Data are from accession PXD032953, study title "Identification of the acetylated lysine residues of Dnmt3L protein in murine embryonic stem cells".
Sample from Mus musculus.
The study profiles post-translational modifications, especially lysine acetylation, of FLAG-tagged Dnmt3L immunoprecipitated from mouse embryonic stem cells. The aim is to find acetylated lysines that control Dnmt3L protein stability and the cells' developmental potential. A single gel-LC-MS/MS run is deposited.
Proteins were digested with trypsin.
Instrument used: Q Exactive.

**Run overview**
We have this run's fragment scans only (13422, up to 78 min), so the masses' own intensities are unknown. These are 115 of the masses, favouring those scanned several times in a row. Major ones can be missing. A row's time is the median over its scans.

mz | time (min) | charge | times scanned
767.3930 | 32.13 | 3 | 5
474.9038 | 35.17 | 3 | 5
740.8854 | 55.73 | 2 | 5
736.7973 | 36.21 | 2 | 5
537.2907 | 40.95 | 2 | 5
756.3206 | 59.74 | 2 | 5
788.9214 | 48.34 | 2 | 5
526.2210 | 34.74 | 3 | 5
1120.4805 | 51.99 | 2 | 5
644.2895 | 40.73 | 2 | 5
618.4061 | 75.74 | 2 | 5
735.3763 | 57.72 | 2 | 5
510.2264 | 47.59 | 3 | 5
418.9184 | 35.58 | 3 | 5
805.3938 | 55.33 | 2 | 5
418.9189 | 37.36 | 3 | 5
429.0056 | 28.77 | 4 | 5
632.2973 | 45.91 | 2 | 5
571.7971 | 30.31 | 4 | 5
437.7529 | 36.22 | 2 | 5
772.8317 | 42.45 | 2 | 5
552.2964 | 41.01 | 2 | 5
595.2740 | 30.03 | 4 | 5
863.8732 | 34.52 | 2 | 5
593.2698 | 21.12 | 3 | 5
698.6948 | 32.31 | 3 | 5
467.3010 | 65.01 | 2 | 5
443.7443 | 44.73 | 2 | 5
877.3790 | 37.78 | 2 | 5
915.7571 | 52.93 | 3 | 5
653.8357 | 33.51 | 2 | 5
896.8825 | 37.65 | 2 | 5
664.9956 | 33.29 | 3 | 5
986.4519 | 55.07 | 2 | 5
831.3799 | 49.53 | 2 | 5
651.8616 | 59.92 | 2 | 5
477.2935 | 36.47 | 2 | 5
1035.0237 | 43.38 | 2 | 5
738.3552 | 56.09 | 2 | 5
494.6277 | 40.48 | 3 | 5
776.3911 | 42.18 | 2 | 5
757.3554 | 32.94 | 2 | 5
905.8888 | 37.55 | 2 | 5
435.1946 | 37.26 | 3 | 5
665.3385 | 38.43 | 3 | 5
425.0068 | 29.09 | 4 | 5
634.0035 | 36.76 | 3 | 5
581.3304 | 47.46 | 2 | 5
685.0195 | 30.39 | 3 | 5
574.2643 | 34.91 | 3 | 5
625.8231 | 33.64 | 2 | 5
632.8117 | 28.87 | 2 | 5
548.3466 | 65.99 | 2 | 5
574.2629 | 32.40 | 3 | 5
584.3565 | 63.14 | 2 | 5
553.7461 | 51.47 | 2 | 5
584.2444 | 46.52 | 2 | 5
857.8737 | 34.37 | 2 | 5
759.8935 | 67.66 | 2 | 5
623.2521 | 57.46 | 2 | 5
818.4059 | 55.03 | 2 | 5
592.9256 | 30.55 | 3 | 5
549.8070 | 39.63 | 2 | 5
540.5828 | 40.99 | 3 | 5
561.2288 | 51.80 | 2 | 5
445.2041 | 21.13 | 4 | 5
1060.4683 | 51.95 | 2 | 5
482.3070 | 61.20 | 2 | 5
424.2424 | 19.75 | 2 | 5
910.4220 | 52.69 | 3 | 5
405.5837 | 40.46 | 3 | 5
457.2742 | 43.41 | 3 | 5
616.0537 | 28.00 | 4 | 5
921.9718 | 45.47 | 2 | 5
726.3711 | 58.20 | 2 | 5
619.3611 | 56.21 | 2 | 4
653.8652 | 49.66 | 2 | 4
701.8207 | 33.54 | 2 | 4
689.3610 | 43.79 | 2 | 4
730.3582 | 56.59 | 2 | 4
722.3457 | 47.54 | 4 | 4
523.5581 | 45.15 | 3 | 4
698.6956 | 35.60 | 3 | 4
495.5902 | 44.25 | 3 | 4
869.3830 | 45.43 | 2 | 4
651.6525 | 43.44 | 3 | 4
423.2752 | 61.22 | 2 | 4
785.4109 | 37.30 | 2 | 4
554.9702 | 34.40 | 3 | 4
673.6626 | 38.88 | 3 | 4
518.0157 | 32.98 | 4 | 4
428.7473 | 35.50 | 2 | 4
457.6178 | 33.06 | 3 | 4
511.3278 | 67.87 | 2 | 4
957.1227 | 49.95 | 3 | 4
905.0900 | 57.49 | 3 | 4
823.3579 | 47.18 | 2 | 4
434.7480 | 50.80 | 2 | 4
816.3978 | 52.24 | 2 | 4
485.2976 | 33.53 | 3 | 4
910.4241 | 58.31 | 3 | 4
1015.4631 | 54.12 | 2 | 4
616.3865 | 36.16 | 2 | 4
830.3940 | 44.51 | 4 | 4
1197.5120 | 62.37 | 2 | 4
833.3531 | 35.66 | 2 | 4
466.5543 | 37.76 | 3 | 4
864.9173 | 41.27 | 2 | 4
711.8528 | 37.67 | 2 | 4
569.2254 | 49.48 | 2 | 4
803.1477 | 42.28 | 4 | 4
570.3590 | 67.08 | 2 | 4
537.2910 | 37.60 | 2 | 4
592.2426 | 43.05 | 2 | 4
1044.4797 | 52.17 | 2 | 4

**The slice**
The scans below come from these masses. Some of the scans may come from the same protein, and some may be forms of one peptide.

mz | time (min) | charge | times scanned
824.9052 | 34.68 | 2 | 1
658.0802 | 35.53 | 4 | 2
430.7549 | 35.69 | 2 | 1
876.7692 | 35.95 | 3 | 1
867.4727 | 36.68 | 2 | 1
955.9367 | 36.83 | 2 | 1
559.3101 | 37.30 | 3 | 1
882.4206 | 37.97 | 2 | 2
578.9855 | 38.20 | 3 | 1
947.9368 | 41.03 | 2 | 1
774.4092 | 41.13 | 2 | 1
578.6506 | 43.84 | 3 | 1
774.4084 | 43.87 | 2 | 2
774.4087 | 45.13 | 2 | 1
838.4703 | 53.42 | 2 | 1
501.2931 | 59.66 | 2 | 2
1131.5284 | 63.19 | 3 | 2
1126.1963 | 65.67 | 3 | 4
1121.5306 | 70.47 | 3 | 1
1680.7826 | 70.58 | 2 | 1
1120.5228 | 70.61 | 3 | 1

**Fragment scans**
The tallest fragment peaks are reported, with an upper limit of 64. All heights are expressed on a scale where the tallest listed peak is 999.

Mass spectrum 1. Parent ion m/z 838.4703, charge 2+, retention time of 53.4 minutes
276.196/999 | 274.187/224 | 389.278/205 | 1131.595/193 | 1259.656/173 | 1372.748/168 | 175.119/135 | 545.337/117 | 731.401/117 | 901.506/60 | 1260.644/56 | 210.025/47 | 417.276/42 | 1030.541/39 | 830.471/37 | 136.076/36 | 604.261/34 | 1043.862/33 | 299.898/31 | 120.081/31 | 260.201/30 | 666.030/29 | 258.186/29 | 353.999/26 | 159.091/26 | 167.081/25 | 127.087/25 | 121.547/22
Best hit: RFLQTEAVTLQDVR [90%]
From: DNA (cytosine-5)-methyltransferase 3-like (Dnmt3l, Q9CWR8)
Fragment annotation:
y1	175.119
y2	274.187
y6	731.401
y7	830.471
y8	901.506
y9	1030.541
y10	1131.595
y11	1259.656
y12	1372.748
Imm-F	120.081

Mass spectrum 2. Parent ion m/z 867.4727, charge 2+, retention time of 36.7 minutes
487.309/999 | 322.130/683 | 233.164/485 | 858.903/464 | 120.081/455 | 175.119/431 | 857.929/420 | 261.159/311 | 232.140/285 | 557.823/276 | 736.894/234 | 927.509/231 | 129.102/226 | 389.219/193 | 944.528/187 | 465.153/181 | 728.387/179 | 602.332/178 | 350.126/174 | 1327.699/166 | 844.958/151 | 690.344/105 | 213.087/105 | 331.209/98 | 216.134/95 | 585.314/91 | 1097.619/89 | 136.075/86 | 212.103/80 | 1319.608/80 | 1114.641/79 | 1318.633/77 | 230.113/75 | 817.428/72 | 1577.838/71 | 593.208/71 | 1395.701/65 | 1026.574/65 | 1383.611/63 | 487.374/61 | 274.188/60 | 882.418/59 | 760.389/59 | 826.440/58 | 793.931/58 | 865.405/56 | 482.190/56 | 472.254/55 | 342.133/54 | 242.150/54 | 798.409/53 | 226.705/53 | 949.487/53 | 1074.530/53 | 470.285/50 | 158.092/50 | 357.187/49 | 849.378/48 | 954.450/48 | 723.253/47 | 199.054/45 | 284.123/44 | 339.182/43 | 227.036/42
Best hit: FLQTEAVTLQDVRGR picked at isotope +1 [85%] / FLQTEAVTLQDRVGR picked at isotope +1 [15%]
From: DNA (cytosine-5)-methyltransferase 3-like (Dnmt3l, Q9CWR8)
Fragment annotation (top candidate):
y1	175.119
y2	232.140
y4	487.309
y5	602.332
y8	944.528
y10	1114.641
y10^2+	557.823
y13^2+	736.894
b2	261.159
b3	389.219
b6	690.344
y1-17	158.092
y4-17	470.285
y5-17	585.314
y8-17	927.509
y9-17	1026.574
y13-17^2+	728.387
b4-18	472.254
b12-18	1327.699
a2	233.164
QT-18 internal	212.103
QT internal	230.113
LQ internal	242.150
Imm-F	120.081

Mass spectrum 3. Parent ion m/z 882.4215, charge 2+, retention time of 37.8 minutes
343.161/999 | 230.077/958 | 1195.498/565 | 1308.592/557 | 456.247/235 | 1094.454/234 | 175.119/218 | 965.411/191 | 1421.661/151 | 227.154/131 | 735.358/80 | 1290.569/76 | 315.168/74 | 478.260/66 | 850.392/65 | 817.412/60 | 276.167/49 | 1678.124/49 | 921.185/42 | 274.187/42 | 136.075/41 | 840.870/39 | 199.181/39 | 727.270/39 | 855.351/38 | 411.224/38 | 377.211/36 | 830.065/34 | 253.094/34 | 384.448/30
Best hit: DNLLLTEDDQETTTR [99%]
From: DNA (cytosine-5)-methyltransferase 3-like (Dnmt3l, Q9CWR8)
Fragment annotation:
y1	175.119
y2	276.167
y3	377.211
y4	478.260
y6	735.358
y7	850.392
y8	965.411
y9	1094.454
y10	1195.498
y11	1308.592
y12	1421.661
b2	230.077
b3	343.161
b4	456.247
y11-18	1290.569
a3	315.168

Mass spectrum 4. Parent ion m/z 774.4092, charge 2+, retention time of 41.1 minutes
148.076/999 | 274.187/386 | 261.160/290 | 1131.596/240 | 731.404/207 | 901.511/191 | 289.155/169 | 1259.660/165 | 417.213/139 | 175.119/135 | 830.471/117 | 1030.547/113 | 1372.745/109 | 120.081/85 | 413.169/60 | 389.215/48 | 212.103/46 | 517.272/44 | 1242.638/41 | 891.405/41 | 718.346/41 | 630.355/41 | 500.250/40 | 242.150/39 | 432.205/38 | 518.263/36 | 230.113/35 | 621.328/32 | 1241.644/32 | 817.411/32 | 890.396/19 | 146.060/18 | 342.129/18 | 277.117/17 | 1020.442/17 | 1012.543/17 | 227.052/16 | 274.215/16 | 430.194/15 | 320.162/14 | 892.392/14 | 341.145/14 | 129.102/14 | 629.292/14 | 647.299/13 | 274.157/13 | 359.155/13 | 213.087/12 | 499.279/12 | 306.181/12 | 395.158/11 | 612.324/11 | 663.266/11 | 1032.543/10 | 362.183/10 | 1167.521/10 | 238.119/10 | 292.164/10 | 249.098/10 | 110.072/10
Relative to scan 1, this peptide measures about 128.12 Da lighter. Shared peaks include that scan's y2, y6, y7, y8, y9, y10, y11 and y12.
Best hit: (+27.99)-FLQTEAVTLQDVR [85%]
From: DNA (cytosine-5)-methyltransferase 3-like (Dnmt3l, Q9CWR8)
Fragment annotation:
y1	175.119
y2	274.187
y3	389.215
y4	517.272
y5	630.355
y6	731.404
y7	830.471
y8	901.511
y9	1030.547
y10	1131.596
y11	1259.660
y12	1372.745
b2	289.155
b3	417.213
b4	518.263
b5	647.299
b6	718.346
b7	817.411
y9-18	1012.543
y11-18	1241.644
y11-17	1242.638
y11-18^2+	621.328
b4-18	500.250
b5-18	629.292
a1	148.076
a2	261.160
QT-18 internal	212.103
QT internal	230.113
LQ internal	242.150
QTE-18 internal	341.145
QTE internal	359.155
QTEA internal	430.194
Imm-F	120.081

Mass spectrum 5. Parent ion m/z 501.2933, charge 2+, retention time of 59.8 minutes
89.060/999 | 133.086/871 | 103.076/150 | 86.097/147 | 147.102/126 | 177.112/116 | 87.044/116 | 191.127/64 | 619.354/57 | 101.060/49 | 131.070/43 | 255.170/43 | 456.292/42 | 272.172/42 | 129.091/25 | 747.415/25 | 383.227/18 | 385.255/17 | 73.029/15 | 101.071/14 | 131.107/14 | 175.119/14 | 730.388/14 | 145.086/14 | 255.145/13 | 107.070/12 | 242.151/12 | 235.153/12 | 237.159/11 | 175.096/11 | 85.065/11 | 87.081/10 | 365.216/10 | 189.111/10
Best hit: (+27.99)-ILQYALPR [40%]
From: DNA (cytosine-5)-methyltransferase 3-like (Dnmt3l, Q9CWR8), if the peptide is right
Fragment annotation:
y1	175.119
y2	272.172
y3	385.255
y4	456.292
y5	619.354
y6	747.415
b2	255.170
b3	383.227
y2-17	255.145
y6-17	730.388
b2-18	237.159
b3-18	365.216
Imm-L/I	86.097
Imm-Q	101.071

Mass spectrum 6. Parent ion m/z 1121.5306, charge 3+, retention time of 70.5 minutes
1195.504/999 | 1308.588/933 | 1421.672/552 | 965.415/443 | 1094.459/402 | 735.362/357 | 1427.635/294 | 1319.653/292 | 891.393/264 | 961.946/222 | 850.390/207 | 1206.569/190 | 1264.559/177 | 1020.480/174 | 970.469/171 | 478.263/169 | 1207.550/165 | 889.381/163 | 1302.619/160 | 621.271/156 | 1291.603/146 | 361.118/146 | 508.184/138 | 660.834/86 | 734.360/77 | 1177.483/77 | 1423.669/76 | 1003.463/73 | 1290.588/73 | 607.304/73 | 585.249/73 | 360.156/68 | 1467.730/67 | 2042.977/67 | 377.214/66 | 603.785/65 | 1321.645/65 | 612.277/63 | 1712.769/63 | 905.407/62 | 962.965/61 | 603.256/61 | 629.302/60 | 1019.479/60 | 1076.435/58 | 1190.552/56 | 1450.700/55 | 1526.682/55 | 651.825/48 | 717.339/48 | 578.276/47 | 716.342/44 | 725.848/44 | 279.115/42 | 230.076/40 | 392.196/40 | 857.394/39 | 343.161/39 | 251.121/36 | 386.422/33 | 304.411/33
Best hit: QESQRPFFWIFMDNLLLTEDDQETTTR picked at isotope +2 [90%]
From: DNA (cytosine-5)-methyltransferase 3-like (Dnmt3l, Q9CWR8)
Fragment annotation:
y3	377.214
y4	478.263
y5	607.304
y6	735.362
y7	850.390
y8	965.415
y9	1094.459
y10	1195.504
y11	1308.588
y12	1421.672
b5	629.302
b8	1020.480
b9	1206.569
b9^2+	603.785
b10	1319.653
b15^2+	970.469
y11-18	1290.588
b5-17	612.277
b8-17	1003.463
b10-17	1302.619
b14-17^2+	905.407
b15-17^2+	961.946
DN internal	230.076
FM-28 internal	251.121
FM internal	279.115
DNL internal	343.161
MDN internal	361.118
PFF internal	392.196
FMDN internal	508.184
PFFW internal	578.276

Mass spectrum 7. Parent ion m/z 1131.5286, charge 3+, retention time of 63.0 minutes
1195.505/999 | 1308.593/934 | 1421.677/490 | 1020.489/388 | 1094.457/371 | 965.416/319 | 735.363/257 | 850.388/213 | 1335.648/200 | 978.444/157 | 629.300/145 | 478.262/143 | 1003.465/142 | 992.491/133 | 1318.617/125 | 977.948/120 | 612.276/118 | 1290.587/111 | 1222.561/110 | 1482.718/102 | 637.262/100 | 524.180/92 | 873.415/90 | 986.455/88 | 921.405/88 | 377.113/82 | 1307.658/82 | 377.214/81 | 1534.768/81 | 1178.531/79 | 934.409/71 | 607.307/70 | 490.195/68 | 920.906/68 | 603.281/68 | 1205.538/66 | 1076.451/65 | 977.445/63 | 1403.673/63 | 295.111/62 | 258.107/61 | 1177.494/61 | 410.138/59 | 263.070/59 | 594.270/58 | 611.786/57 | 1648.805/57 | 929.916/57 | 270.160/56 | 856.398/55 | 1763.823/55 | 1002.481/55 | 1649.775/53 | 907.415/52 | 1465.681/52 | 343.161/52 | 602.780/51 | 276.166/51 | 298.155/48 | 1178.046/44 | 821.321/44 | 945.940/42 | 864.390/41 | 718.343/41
Relative to scan 3, this peptide measures about 1628.74 Da heavier. The peaks in common include scan 3's y4, y6, y7, y8, y9, y10, y11 and y12.
Best hit: QESQRPFFW(+15.99)IFM(+15.99)DNLLLTEDDQETTTR [90%]
From: DNA (cytosine-5)-methyltransferase 3-like (Dnmt3l, Q9CWR8)
Fragment annotation:
y2	276.166
y3	377.214
y4	478.262
y5	607.307
y6	735.363
y7	850.388
y8	965.416
y9	1094.457
y10	1195.505
y11	1308.593
y12	1421.677
y13	1534.768
y14	1648.805
y15	1763.823
b2	258.107
b5	629.300
b7	873.415
b8	1020.489
b9	1222.561
b9^2+	611.786
b10	1335.648
b11	1482.718
b14^2+	929.916
b15^2+	986.455
y6-17	718.343
y9-18	1076.451
y10-18	1177.494
y11-18	1290.587
y12-18	1403.673
y19-18^2+	1178.046
y19-17^2+	1178.531
b5-17	612.276
b7-17	856.398
b8-18	1002.481
b8-17	1003.465
b9-17	1205.538
b9-18^2+	602.780
b10-17	1318.617
b11-17	1465.681
b14-18^2+	920.906
b14-17^2+	921.405
b15-18^2+	977.445
b15-17^2+	977.948
a8	992.491
a10	1307.658
M(+15.99)D internal	263.070
FM(+15.99) internal	295.111
DNL internal	343.161
M(+15.99)DN internal	377.113
FM(+15.99)D internal	410.138
M(+15.99)DNL internal	490.195
FM(+15.99)DN internal	524.180
PFFW(+15.99) internal	594.270
b9-18^2+ M+1	603.281
b15-17^2+ M+1	978.444

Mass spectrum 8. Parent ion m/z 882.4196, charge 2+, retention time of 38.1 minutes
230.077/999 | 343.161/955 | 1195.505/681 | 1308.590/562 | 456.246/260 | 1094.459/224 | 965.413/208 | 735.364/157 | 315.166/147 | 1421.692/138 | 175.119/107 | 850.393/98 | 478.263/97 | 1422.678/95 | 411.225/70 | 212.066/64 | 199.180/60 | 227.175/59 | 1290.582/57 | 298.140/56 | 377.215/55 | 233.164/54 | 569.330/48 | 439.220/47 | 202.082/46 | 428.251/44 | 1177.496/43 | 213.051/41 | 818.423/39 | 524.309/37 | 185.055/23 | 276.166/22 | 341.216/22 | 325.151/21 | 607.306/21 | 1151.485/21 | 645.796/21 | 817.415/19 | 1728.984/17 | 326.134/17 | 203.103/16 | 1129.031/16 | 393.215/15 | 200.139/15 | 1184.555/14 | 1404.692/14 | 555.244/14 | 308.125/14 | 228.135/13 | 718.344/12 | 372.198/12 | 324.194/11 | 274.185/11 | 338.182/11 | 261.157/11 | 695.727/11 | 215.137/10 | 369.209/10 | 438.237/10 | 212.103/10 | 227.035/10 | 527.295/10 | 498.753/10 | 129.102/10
The same precursor as scan 3 and at about the same time. The peaks in common include scan 3's y3, y4, y6, y7, y8, y9, y10 and y11.
Best hit: DNLLLTEDDQETTTR [99%]
From: DNA (cytosine-5)-methyltransferase 3-like (Dnmt3l, Q9CWR8)
Fragment annotation:
y1	175.119
y2	276.166
y3	377.215
y4	478.263
y5	607.306
y6	735.364
y7	850.393
y8	965.413
y9	1094.459
y10	1195.505
y11	1308.590
b2	230.077
b3	343.161
b4	456.246
b5	569.330
y10-18	1177.496
y11-18	1290.582
y11-18^2+	645.796
b2-18	212.066
b2-17	213.051
b3-18	325.151
b3-17	326.134
b4-18	438.237
b4-17	439.220
a2	202.082
a3	315.166
a4	428.251
LL-28 internal	199.180
NL-28 internal	200.139
TT internal	203.103
LT internal	215.137
LL internal	227.175
NL internal	228.135
NLL internal	341.216

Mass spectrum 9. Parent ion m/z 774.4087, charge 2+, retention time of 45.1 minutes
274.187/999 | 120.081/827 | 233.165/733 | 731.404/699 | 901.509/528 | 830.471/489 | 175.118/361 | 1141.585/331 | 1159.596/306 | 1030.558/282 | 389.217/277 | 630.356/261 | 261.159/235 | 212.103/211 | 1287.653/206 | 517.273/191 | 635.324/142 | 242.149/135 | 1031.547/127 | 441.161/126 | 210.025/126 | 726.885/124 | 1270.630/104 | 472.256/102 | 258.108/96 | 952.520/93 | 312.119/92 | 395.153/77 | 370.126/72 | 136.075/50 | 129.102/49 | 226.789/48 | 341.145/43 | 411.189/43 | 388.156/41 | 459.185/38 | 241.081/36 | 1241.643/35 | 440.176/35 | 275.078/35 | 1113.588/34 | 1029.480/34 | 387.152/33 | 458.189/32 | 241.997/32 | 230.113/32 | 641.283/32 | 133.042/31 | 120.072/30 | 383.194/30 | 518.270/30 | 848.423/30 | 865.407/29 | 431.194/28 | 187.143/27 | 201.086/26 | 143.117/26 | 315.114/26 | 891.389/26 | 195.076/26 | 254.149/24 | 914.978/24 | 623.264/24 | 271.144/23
The same precursor as scan 4, but 4 min later. A modification may sit on another residue here, which would move the fragments between the two sites. Shared peaks include that scan's y1, y2, y4, y5, y6, y7, y8 and y9.
Best hit: FLQT(+27.99)EAVTLQDVR [90%]
From: DNA (cytosine-5)-methyltransferase 3-like (Dnmt3l, Q9CWR8)
Fragment annotation:
y1	175.118
y2	274.187
y4	517.273
y5	630.356
y6	731.404
y7	830.471
y8	901.509
y9	1030.558
y11	1287.653
b2	261.159
b3	389.217
b9	1031.547
b10	1159.596
y11-17	1270.630
y11-18^2+	635.324
b10-18	1141.585
a2	233.165
EA internal	201.086
QT(+27.99)-28 internal	230.113
LQ internal	242.149
QT(+27.99) internal	258.108
QT(+27.99)E internal	387.152
QT(+27.99)EA internal	458.189
Imm-F	120.081

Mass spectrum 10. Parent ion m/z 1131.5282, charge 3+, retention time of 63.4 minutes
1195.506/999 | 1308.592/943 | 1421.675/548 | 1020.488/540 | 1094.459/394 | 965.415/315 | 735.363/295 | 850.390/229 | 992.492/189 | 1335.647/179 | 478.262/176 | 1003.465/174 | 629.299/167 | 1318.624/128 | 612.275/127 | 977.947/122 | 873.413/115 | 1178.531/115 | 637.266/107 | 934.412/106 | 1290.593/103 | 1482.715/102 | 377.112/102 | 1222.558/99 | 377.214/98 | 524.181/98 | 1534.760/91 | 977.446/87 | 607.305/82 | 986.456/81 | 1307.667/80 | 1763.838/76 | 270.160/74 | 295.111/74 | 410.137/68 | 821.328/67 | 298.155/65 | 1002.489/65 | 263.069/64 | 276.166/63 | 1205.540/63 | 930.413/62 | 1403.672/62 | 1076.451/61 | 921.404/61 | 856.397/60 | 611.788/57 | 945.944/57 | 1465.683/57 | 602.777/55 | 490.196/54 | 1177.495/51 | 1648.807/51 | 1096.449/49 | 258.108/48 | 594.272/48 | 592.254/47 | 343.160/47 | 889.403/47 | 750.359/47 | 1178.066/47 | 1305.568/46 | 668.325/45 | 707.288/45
The same precursor as scan 7 and at about the same time. Shared peaks include that scan's y8, y9, y10, y11, y12, y13, y14 and y15.
Best hit: QESQRPFFW(+15.99)IFM(+15.99)DNLLLTEDDQETTTR [75%]
From: DNA (cytosine-5)-methyltransferase 3-like (Dnmt3l, Q9CWR8), if the peptide is right
Fragment annotation:
y2	276.166
y3	377.214
y4	478.262
y5	607.305
y6	735.363
y7	850.390
y8	965.415
y9	1094.459
y10	1195.506
y11	1308.592
y12	1421.675
y13	1534.760
y14	1648.807
y15	1763.838
b2	258.108
b5	629.299
b7	873.413
b8	1020.488
b9	1222.558
b9^2+	611.788
b10	1335.647
b10^2+	668.325
b11	1482.715
b15^2+	986.456
y9-18	1076.451
y10-18	1177.495
y12-18	1403.672
y19-17^2+	1178.531
b5-17	612.275
b7-17	856.397
b8-17	1003.465
b9-17	1205.540
b9-18^2+	602.777
b10-17	1318.624
b11-17	1465.683
b14-17^2+	921.404
b15-18^2+	977.446
b15-17^2+	977.947
a8	992.492
M(+15.99)D internal	263.069
FM(+15.99) internal	295.111
DNL internal	343.160
M(+15.99)DN internal	377.112
FM(+15.99)D internal	410.137
M(+15.99)DNL internal	490.196
FM(+15.99)DN internal	524.181
PFFW(+15.99) internal	594.272

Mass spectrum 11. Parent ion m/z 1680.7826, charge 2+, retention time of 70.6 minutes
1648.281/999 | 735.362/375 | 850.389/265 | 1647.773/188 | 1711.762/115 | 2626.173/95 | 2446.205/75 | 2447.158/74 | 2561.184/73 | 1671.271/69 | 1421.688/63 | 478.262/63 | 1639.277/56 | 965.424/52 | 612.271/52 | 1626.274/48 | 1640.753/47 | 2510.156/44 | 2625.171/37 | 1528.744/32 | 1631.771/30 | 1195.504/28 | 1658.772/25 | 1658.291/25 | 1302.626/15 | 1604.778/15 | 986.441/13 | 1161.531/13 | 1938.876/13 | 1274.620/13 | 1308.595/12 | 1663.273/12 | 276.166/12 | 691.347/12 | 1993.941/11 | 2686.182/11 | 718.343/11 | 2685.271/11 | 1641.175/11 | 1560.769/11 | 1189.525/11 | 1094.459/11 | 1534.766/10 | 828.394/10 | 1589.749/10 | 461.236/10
Compared with scan 7, this peptide measures about 32.01 Da lighter. Recurring here: that scan's y6, y7, y8, y9, y10, y11, y12 and y13.
Best hit: QESQRPFFWIFMDNLLLTEDDQETTTR [90%]
From: DNA (cytosine-5)-methyltransferase 3-like (Dnmt3l, Q9CWR8)
Fragment annotation:
y2	276.166
y4	478.262
y6	735.362
y7	850.389
y8	965.424
y9	1094.459
y10	1195.504
y11	1308.595
y12	1421.688
y13	1534.766
y4-17	461.236
y6-17	718.343
y14-17	1631.771
b5-17	612.271
b10-17	1302.626

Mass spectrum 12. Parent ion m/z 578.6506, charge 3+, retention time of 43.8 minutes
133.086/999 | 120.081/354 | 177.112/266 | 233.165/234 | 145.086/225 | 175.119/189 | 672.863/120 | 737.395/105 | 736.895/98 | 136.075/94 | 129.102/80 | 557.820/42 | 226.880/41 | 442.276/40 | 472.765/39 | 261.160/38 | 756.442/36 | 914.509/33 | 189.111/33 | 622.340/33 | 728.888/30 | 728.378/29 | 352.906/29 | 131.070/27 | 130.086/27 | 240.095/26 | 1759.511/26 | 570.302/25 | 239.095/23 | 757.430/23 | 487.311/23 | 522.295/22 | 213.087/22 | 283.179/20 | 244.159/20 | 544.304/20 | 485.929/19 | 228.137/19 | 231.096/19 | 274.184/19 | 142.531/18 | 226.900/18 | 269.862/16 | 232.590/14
Best hit: FLQTEAVTLQDVRGR picked at isotope +1 [99%]
From: DNA (cytosine-5)-methyltransferase 3-like (Dnmt3l, Q9CWR8)
Fragment annotation:
y1	175.119
y4	487.311
y4^2+	244.159
y8^2+	472.765
y9^2+	522.295
y10^2+	557.820
y11^2+	622.340
y12^2+	672.863
y13^2+	736.895
b2	261.160
y13-17^2+	728.378
a2	233.165
Imm-F	120.081
y13^2+ M+1	737.395

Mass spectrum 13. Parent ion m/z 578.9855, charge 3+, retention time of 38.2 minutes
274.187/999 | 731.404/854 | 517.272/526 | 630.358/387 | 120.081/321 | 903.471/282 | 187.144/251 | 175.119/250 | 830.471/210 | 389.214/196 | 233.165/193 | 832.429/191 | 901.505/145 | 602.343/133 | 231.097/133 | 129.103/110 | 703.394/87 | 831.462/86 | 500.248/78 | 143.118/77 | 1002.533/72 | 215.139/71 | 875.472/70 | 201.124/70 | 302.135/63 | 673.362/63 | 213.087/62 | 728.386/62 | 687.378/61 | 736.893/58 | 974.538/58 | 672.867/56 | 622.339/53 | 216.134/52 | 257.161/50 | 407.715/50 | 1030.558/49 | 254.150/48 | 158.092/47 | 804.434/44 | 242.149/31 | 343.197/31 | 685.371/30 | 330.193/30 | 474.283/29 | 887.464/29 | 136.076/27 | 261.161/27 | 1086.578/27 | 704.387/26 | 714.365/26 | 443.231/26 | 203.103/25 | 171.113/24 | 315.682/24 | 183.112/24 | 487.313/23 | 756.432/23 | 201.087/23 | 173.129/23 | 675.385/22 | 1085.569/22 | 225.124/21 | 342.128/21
Best hit: FLQTEAVTLQDVRGR picked at isotope +2 [70%]
From: DNA (cytosine-5)-methyltransferase 3-like (Dnmt3l, Q9CWR8), if the peptide is right
Fragment annotation:
y1	175.119
y4	487.313
y5	602.343
y11^2+	622.339
y12^2+	672.867
y13^2+	736.893
b2	261.161
b3	389.214
y1-17	158.092
y13-17^2+	728.386
a2	233.165
Imm-F	120.081
y12^2+ M+1	673.362

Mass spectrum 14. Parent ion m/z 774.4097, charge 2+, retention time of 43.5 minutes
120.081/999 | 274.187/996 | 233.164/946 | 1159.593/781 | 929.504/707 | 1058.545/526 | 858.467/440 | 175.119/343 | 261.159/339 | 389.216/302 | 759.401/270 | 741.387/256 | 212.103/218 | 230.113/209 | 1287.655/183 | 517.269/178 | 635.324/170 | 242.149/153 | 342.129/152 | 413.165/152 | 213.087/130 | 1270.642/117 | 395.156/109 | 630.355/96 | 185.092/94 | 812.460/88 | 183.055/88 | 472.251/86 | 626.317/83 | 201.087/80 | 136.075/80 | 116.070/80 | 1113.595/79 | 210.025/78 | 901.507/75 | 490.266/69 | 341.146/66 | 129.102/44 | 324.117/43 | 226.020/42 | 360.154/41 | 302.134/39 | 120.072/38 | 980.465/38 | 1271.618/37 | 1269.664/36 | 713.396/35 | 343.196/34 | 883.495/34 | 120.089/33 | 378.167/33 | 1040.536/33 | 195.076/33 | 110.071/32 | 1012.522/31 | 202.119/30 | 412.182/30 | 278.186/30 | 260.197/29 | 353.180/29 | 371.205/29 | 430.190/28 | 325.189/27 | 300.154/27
The same precursor as scan 4, but 2 min later. A modification may sit on another residue here, which would move the fragments between the two sites. Shared peaks include scan 4's y1, y2, y4 and y5.
Best hit: FLQTEAVT(+27.99)LQDVR [90%]
From: DNA (cytosine-5)-methyltransferase 3-like (Dnmt3l, Q9CWR8)
Fragment annotation:
y1	175.119
y2	274.187
y4	517.269
y5	630.355
y6	759.401
y7	858.467
y8	929.504
y9	1058.545
y11	1287.655
b2	261.159
b3	389.216
b4	490.266
b10	1159.593
y6-18	741.387
y9-18	1040.536
y11-18^2+	635.324
b3-18	371.205
b4-18	472.251
a2	233.164
EA internal	201.087
QT-28 internal	202.119
QT-18 internal	212.103
QT internal	230.113
LQ internal	242.149
EAV internal	300.154
TEA internal	302.134
LQT-18 internal	325.189
LQT internal	343.196
QTEA internal	430.190
Imm-F	120.081

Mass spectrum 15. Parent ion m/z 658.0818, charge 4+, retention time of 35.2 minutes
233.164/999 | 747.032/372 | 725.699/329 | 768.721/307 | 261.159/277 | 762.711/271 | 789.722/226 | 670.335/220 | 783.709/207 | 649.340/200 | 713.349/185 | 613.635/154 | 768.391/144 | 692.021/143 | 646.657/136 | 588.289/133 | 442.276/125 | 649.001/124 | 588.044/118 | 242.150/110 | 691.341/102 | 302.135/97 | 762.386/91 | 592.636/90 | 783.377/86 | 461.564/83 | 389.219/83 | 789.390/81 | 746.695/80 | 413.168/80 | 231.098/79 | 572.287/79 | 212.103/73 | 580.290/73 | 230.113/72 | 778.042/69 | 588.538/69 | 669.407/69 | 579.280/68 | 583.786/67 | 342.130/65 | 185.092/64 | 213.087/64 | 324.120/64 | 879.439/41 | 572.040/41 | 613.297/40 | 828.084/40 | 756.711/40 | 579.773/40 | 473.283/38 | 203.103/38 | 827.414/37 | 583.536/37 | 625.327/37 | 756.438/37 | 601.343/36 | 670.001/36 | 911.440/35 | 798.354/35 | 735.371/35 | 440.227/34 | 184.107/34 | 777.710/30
Best hit: FLQTEAVTLQDVRGRDYQNAM(+15.99)R picked at isotope +2 [60%]
From: DNA (cytosine-5)-methyltransferase 3-like (Dnmt3l, Q9CWR8), if the peptide is right
Fragment annotation:
y6	798.354
y11^2+	691.341
y15^3+	613.635
y16^3+	646.657
y17^3+	670.335
y18^3+	713.349
y19^3+	747.032
y20^3+	789.722
y21^3+	827.414
b2	261.159
b3	389.219
y15-17^2+	911.440
a2	233.164
TEA internal	302.135

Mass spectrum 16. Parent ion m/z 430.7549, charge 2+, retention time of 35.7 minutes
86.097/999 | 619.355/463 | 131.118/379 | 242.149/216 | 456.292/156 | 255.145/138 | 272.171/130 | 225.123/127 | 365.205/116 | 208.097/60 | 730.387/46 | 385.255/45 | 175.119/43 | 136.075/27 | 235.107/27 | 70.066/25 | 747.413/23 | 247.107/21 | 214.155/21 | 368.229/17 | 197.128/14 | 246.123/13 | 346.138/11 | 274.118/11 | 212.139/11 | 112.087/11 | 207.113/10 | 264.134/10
Best hit: LQYALPR [99%]
From: DNA (cytosine-5)-methyltransferase 3-like (Dnmt3l, Q9CWR8)
Fragment annotation:
y1	175.119
y2	272.171
y3	385.255
y4	456.292
y5	619.355
y6	747.413
b2	242.149
y2-17	255.145
y3-17	368.229
y6-17	730.387
b2-17	225.123
a2	214.155
YA-28 internal	207.113
YA internal	235.107
Imm-P	70.066
Imm-L/I	86.097
Imm-R-17	112.087
Imm-Y	136.075

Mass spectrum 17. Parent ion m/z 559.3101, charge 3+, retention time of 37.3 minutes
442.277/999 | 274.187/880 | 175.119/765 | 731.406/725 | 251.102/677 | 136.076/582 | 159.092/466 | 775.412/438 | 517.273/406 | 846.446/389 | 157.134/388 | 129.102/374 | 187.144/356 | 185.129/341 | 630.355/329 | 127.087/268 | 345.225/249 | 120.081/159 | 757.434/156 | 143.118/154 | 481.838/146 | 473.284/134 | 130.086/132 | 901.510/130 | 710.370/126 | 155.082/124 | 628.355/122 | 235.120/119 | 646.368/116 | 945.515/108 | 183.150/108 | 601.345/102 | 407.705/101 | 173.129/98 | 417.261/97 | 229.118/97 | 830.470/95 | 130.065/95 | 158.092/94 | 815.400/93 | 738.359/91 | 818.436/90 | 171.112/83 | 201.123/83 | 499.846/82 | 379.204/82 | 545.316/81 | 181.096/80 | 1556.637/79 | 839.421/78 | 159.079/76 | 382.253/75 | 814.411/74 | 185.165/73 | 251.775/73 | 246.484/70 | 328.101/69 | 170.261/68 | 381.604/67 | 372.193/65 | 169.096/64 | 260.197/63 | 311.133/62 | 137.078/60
Same neutral mass as scan 1, in a different charge state, but 16 min earlier. The peaks in common include scan 1's y1, y2, y6, y7 and y8.
Best hit: RFLQTEAVTLQDVR [99%]
From: DNA (cytosine-5)-methyltransferase 3-like (Dnmt3l, Q9CWR8)
Fragment annotation:
y1	175.119
y2	274.187
y4	517.273
y5	630.355
y6	731.406
y7	830.470
y8	901.510
b3	417.261
b4	545.316
b5	646.368
b6	775.412
b7	846.446
b8	945.515
y1-17	158.092
b5-18	628.355
b6-18^2+	379.204
Imm-F	120.081

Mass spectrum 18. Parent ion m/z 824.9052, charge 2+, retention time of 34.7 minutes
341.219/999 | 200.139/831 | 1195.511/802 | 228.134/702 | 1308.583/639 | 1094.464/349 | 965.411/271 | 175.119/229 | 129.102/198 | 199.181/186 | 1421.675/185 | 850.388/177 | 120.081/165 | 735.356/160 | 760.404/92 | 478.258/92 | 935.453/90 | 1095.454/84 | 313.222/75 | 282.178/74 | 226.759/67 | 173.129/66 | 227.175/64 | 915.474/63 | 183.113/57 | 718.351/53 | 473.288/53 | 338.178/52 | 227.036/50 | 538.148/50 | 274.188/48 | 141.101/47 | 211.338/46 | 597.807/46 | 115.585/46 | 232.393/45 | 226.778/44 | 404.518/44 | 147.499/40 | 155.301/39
Compared with scan 8, this peptide measures about 115.03 Da lighter. Shared peaks include that scan's y1, y4, y6, y7, y8, y9, y10 and y11. Shifted by that mass: that scan's b3 to 228.134 (b2 here), b4 to 341.219 (b3 here).
Best hit: NLLLTEDDQETTTR [99%]
From: DNA (cytosine-5)-methyltransferase 3-like (Dnmt3l, Q9CWR8)
Fragment annotation:
y1	175.119
y4	478.258
y6	735.356
y7	850.388
y8	965.411
y9	1094.464
y10	1195.511
y11	1308.583
y12	1421.675
b2	228.134
b3	341.219
y6-17	718.351
a2	200.139
a3	313.222
LL-28 internal	199.181
LL internal	227.175

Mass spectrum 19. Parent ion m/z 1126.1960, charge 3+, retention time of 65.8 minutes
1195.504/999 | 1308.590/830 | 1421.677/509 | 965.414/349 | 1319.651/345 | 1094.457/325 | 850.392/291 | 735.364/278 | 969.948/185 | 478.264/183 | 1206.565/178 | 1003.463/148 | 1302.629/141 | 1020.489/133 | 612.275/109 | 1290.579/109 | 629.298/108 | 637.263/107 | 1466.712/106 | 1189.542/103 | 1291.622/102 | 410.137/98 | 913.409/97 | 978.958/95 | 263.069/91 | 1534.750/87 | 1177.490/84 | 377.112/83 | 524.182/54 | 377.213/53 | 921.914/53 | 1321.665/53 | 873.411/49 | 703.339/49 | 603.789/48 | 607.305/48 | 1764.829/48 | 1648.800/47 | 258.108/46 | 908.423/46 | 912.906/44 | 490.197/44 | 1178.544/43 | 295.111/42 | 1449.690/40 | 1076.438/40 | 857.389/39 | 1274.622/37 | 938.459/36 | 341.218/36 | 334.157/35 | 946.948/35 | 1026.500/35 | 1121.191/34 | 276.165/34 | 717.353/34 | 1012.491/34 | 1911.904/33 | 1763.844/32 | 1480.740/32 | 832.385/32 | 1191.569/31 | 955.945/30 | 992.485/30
Against scan 7, the neutral mass is about 16.00 Da lighter. Shared peaks include scan 7's y8, y9, y10, y11, y12, y13, y14 and y15. Moved by the same mass, divided by the ion's charge: that scan's b9 to 1206.565, b9^2+ to 603.789, b10 to 1319.651, b11 to 1466.712, b14^2+ to 921.914.
Best hit: QESQRPFFWIFM(+15.99)DNLLLTEDDQETTTR [99%]
From: DNA (cytosine-5)-methyltransferase 3-like (Dnmt3l, Q9CWR8)
Fragment annotation:
y2	276.165
y3	377.213
y4	478.264
y5	607.305
y6	735.364
y7	850.392
y8	965.414
y9	1094.457
y10	1195.504
y11	1308.590
y12	1421.677
y13	1534.750
y14	1648.800
y15	1763.844
y16^2+	955.945
b2	258.108
b5	629.298
b7	873.411
b8	1020.489
b9	1206.565
b9^2+	603.789
b10	1319.651
b11	1466.712
b14^2+	921.914
y6-18	717.353
y7-18	832.385
y9-18	1076.438
y10-18	1177.490
y11-18	1290.579
b5-17	612.275
b8-17	1003.463
b9-17	1189.542
b10-17	1302.629
b11-17	1449.690
b14-18^2+	912.906
b14-17^2+	913.409
b15-17^2+	969.948
M(+15.99)D internal	263.069
FM(+15.99) internal	295.111
FW internal	334.157
NLL internal	341.218
M(+15.99)DN internal	377.112
FM(+15.99)D internal	410.137
M(+15.99)DNL internal	490.197
FM(+15.99)DN internal	524.182

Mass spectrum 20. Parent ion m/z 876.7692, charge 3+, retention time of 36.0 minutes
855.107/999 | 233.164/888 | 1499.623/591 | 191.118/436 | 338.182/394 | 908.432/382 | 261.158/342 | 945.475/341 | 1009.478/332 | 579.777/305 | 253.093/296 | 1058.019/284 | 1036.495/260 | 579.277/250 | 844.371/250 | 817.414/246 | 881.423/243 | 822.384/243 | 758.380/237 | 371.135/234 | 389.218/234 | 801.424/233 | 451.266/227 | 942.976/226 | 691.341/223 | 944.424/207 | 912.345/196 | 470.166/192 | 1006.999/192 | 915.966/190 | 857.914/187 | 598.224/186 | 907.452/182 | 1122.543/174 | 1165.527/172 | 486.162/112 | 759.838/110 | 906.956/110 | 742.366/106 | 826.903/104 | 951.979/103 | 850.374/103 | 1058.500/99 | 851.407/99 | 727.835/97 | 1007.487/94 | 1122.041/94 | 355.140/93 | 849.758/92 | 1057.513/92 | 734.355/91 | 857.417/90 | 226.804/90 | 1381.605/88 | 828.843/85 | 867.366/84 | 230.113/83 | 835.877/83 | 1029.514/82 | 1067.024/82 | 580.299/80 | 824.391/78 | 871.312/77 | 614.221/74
Best hit: FLQTEAVTLQ(+0.98)DVRGRDYQNAM(+15.99)R [25%] / FLQTEAVTLQDVRGRDYQNAM(+15.99)R picked at isotope +1 [15%]
From: DNA (cytosine-5)-methyltransferase 3-like (Dnmt3l, Q9CWR8), if the peptide is right
Fragment annotation (top candidate):
y11^2+	691.341
b2	261.158
b3	389.218
b16^2+	915.966
y6-64	734.355
b16-18^2+	906.956
b16-17^2+	907.452
a2	233.164

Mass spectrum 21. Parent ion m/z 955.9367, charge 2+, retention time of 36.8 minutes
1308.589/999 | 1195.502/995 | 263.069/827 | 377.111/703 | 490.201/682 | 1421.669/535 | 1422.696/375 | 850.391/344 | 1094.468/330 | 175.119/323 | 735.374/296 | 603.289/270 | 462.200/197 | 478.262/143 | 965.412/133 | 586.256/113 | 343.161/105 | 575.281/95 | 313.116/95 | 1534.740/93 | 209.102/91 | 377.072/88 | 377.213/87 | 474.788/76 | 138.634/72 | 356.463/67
Relative to scan 19, the neutral mass is about 1465.71 Da lighter. The peaks in common include scan 19's y6, y7, y8, y9, y10, y11, y12 and y13.
Best hit: M(+15.99)DNLLLTEDDQETTTR [99%]
From: DNA (cytosine-5)-methyltransferase 3-like (Dnmt3l, Q9CWR8)
Fragment annotation:
y1	175.119
y3	377.213
y4	478.262
y6	735.374
y7	850.391
y8	965.412
y9	1094.468
y10	1195.502
y11	1308.589
y12	1421.669
y13	1534.740
b2	263.069
b3	377.111
b4	490.201
b5	603.289
b3-64	313.116
b5-17	586.256
a4	462.200
a5	575.281
DNL internal	343.161

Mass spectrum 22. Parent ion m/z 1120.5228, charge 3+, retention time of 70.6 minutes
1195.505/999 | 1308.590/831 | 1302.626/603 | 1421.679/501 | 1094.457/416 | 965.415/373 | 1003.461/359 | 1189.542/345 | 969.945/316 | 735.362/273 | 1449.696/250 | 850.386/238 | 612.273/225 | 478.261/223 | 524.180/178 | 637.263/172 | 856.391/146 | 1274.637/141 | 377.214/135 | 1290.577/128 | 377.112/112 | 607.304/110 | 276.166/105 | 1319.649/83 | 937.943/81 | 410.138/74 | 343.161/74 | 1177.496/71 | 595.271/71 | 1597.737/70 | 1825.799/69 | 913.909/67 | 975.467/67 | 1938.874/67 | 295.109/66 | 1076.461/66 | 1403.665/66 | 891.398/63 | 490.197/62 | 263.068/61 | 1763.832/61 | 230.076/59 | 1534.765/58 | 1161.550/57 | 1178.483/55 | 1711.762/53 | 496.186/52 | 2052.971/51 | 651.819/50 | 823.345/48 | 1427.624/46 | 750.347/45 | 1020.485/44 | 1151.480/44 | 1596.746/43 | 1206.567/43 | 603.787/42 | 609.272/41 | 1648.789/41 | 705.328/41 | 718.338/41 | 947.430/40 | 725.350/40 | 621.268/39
Compared with scan 19, the neutral mass is about 17.02 Da lighter. The peaks in common include that scan's y8, y9, y10, y11, y12, y13, y14 and y15. Shifted by that mass, divided by the ion's charge: scan 19's b5 to 612.273, b7 to 856.391, b8 to 1003.461, b9 to 1189.542, b9^2+ to 595.271.
Best hit: (-17.03)-QESQRPFFWIFM(+15.99)DNLLLTEDDQETTTR [99%]
From: DNA (cytosine-5)-methyltransferase 3-like (Dnmt3l, Q9CWR8)
Fragment annotation:
y2	276.166
y3	377.214
y4	478.261
y5	607.304
y6	735.362
y7	850.386
y8	965.415
y9	1094.457
y10	1195.505
y11	1308.590
y12	1421.679
y13	1534.765
y14	1648.789
y15	1763.832
b5	612.273
b7	856.391
b8	1003.461
b9	1189.542
b9^2+	595.271
b10	1302.626
b10^2+	651.819
b11	1449.696
b11^2+	725.350
b13	1711.762
b14	1825.799
b15	1938.874
b15^2+	969.945
y6-17	718.338
y10-18	1177.496
y10-17	1178.483
y11-18	1290.577
y12-18	1403.665
y16-17^2+	947.430
a8	975.467
a9	1161.550
a10	1274.637
DN internal	230.076
M(+15.99)D internal	263.068
FM(+15.99) internal	295.109
DNL internal	343.161
M(+15.99)DN internal	377.112
FM(+15.99)D internal	410.138
M(+15.99)DNL internal	490.197
FM(+15.99)DN internal	524.180

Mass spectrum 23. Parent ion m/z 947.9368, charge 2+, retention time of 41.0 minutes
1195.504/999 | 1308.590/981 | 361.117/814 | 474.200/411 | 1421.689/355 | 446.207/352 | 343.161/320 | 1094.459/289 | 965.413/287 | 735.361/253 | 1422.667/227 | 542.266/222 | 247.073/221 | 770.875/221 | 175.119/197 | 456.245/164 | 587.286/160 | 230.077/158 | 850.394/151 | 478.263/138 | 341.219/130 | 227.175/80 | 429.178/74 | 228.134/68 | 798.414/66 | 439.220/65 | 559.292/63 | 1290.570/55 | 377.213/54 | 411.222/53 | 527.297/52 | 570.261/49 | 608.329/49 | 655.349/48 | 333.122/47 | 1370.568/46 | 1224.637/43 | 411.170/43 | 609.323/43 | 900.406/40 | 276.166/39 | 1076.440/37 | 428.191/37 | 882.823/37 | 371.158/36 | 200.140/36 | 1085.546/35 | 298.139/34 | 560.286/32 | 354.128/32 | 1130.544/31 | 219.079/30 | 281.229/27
Against scan 21, the neutral mass is about 16.00 Da lighter. Shared peaks include scan 21's y4, y6, y7, y8, y9, y10, y11 and y12. Moved by the same mass: scan 21's b2 to 247.073, b3 to 361.117, b4 to 474.200, b5 to 587.286.
Best hit: MDNLLLTEDDQETTTR [99%]
From: DNA (cytosine-5)-methyltransferase 3-like (Dnmt3l, Q9CWR8)
Fragment annotation:
y1	175.119
y2	276.166
y3	377.213
y4	478.263
y6	735.361
y7	850.394
y8	965.413
y9	1094.459
y10	1195.504
y11	1308.590
y12	1421.689
b2	247.073
b3	361.117
b4	474.200
b5	587.286
y9-18	1076.440
y11-18	1290.570
b5-17	570.261
a2	219.079
a3	333.122
a4	446.207
a5	559.292
NL-28 internal	200.140
LL internal	227.175
NL internal	228.134
DN internal	230.077
NLL internal	341.219
DNL internal	343.161
DNLL internal	456.245

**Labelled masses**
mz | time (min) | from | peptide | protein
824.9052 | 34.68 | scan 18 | NLLLTEDDQETTTR | Dnmt3l
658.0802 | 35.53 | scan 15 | FLQTEAVTLQDVRGRDYQNAM(+15.99)R picked at isotope +2 (uncertain) | Dnmt3l, if the peptide is right
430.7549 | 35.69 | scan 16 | LQYALPR | Dnmt3l
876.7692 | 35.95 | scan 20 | FLQTEAVTLQ(+0.98)DVRGRDYQNAM(+15.99)R (only a guess) | Dnmt3l, if the peptide is right
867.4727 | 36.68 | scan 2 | FLQTEAVTLQDVRGR picked at isotope +1 | Dnmt3l
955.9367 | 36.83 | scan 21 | M(+15.99)DNLLLTEDDQETTTR | Dnmt3l
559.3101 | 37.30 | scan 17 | RFLQTEAVTLQDVR | Dnmt3l
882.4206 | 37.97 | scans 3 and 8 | DNLLLTEDDQETTTR | Dnmt3l
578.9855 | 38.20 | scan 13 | FLQTEAVTLQDVRGR picked at isotope +2 (uncertain) | Dnmt3l, if the peptide is right
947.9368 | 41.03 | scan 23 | MDNLLLTEDDQETTTR | Dnmt3l
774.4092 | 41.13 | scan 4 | (+27.99)-FLQTEAVTLQDVR | Dnmt3l
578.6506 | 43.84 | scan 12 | FLQTEAVTLQDVRGR picked at isotope +1 | Dnmt3l
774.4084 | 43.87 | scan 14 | FLQTEAVT(+27.99)LQDVR | Dnmt3l
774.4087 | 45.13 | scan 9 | FLQT(+27.99)EAVTLQDVR | Dnmt3l
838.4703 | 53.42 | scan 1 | RFLQTEAVTLQDVR | Dnmt3l
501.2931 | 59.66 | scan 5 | (+27.99)-ILQYALPR (only a guess) | Dnmt3l, if the peptide is right
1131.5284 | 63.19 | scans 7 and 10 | QESQRPFFW(+15.99)IFM(+15.99)DNLLLTEDDQETTTR | Dnmt3l
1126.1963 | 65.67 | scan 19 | QESQRPFFWIFM(+15.99)DNLLLTEDDQETTTR | Dnmt3l
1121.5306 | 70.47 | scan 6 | QESQRPFFWIFMDNLLLTEDDQETTTR picked at isotope +2 | Dnmt3l
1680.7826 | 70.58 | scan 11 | QESQRPFFWIFMDNLLLTEDDQETTTR | Dnmt3l
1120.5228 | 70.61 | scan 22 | (-17.03)-QESQRPFFWIFM(+15.99)DNLLLTEDDQETTTR | Dnmt3l

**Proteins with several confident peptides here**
- Scans 1, 2, 3, 4, 6, 7, 8, 9, 11, 12, 14, 16, 17, 18, 19, 21, 22 and 23: 8 peptides of DNA (cytosine-5)-methyltransferase 3-like (Dnmt3l, Q9CWR8). These scans cover residues 303-351 of its 421 residues. Scans 5, 10, 13, 15 and 20 may belong here too.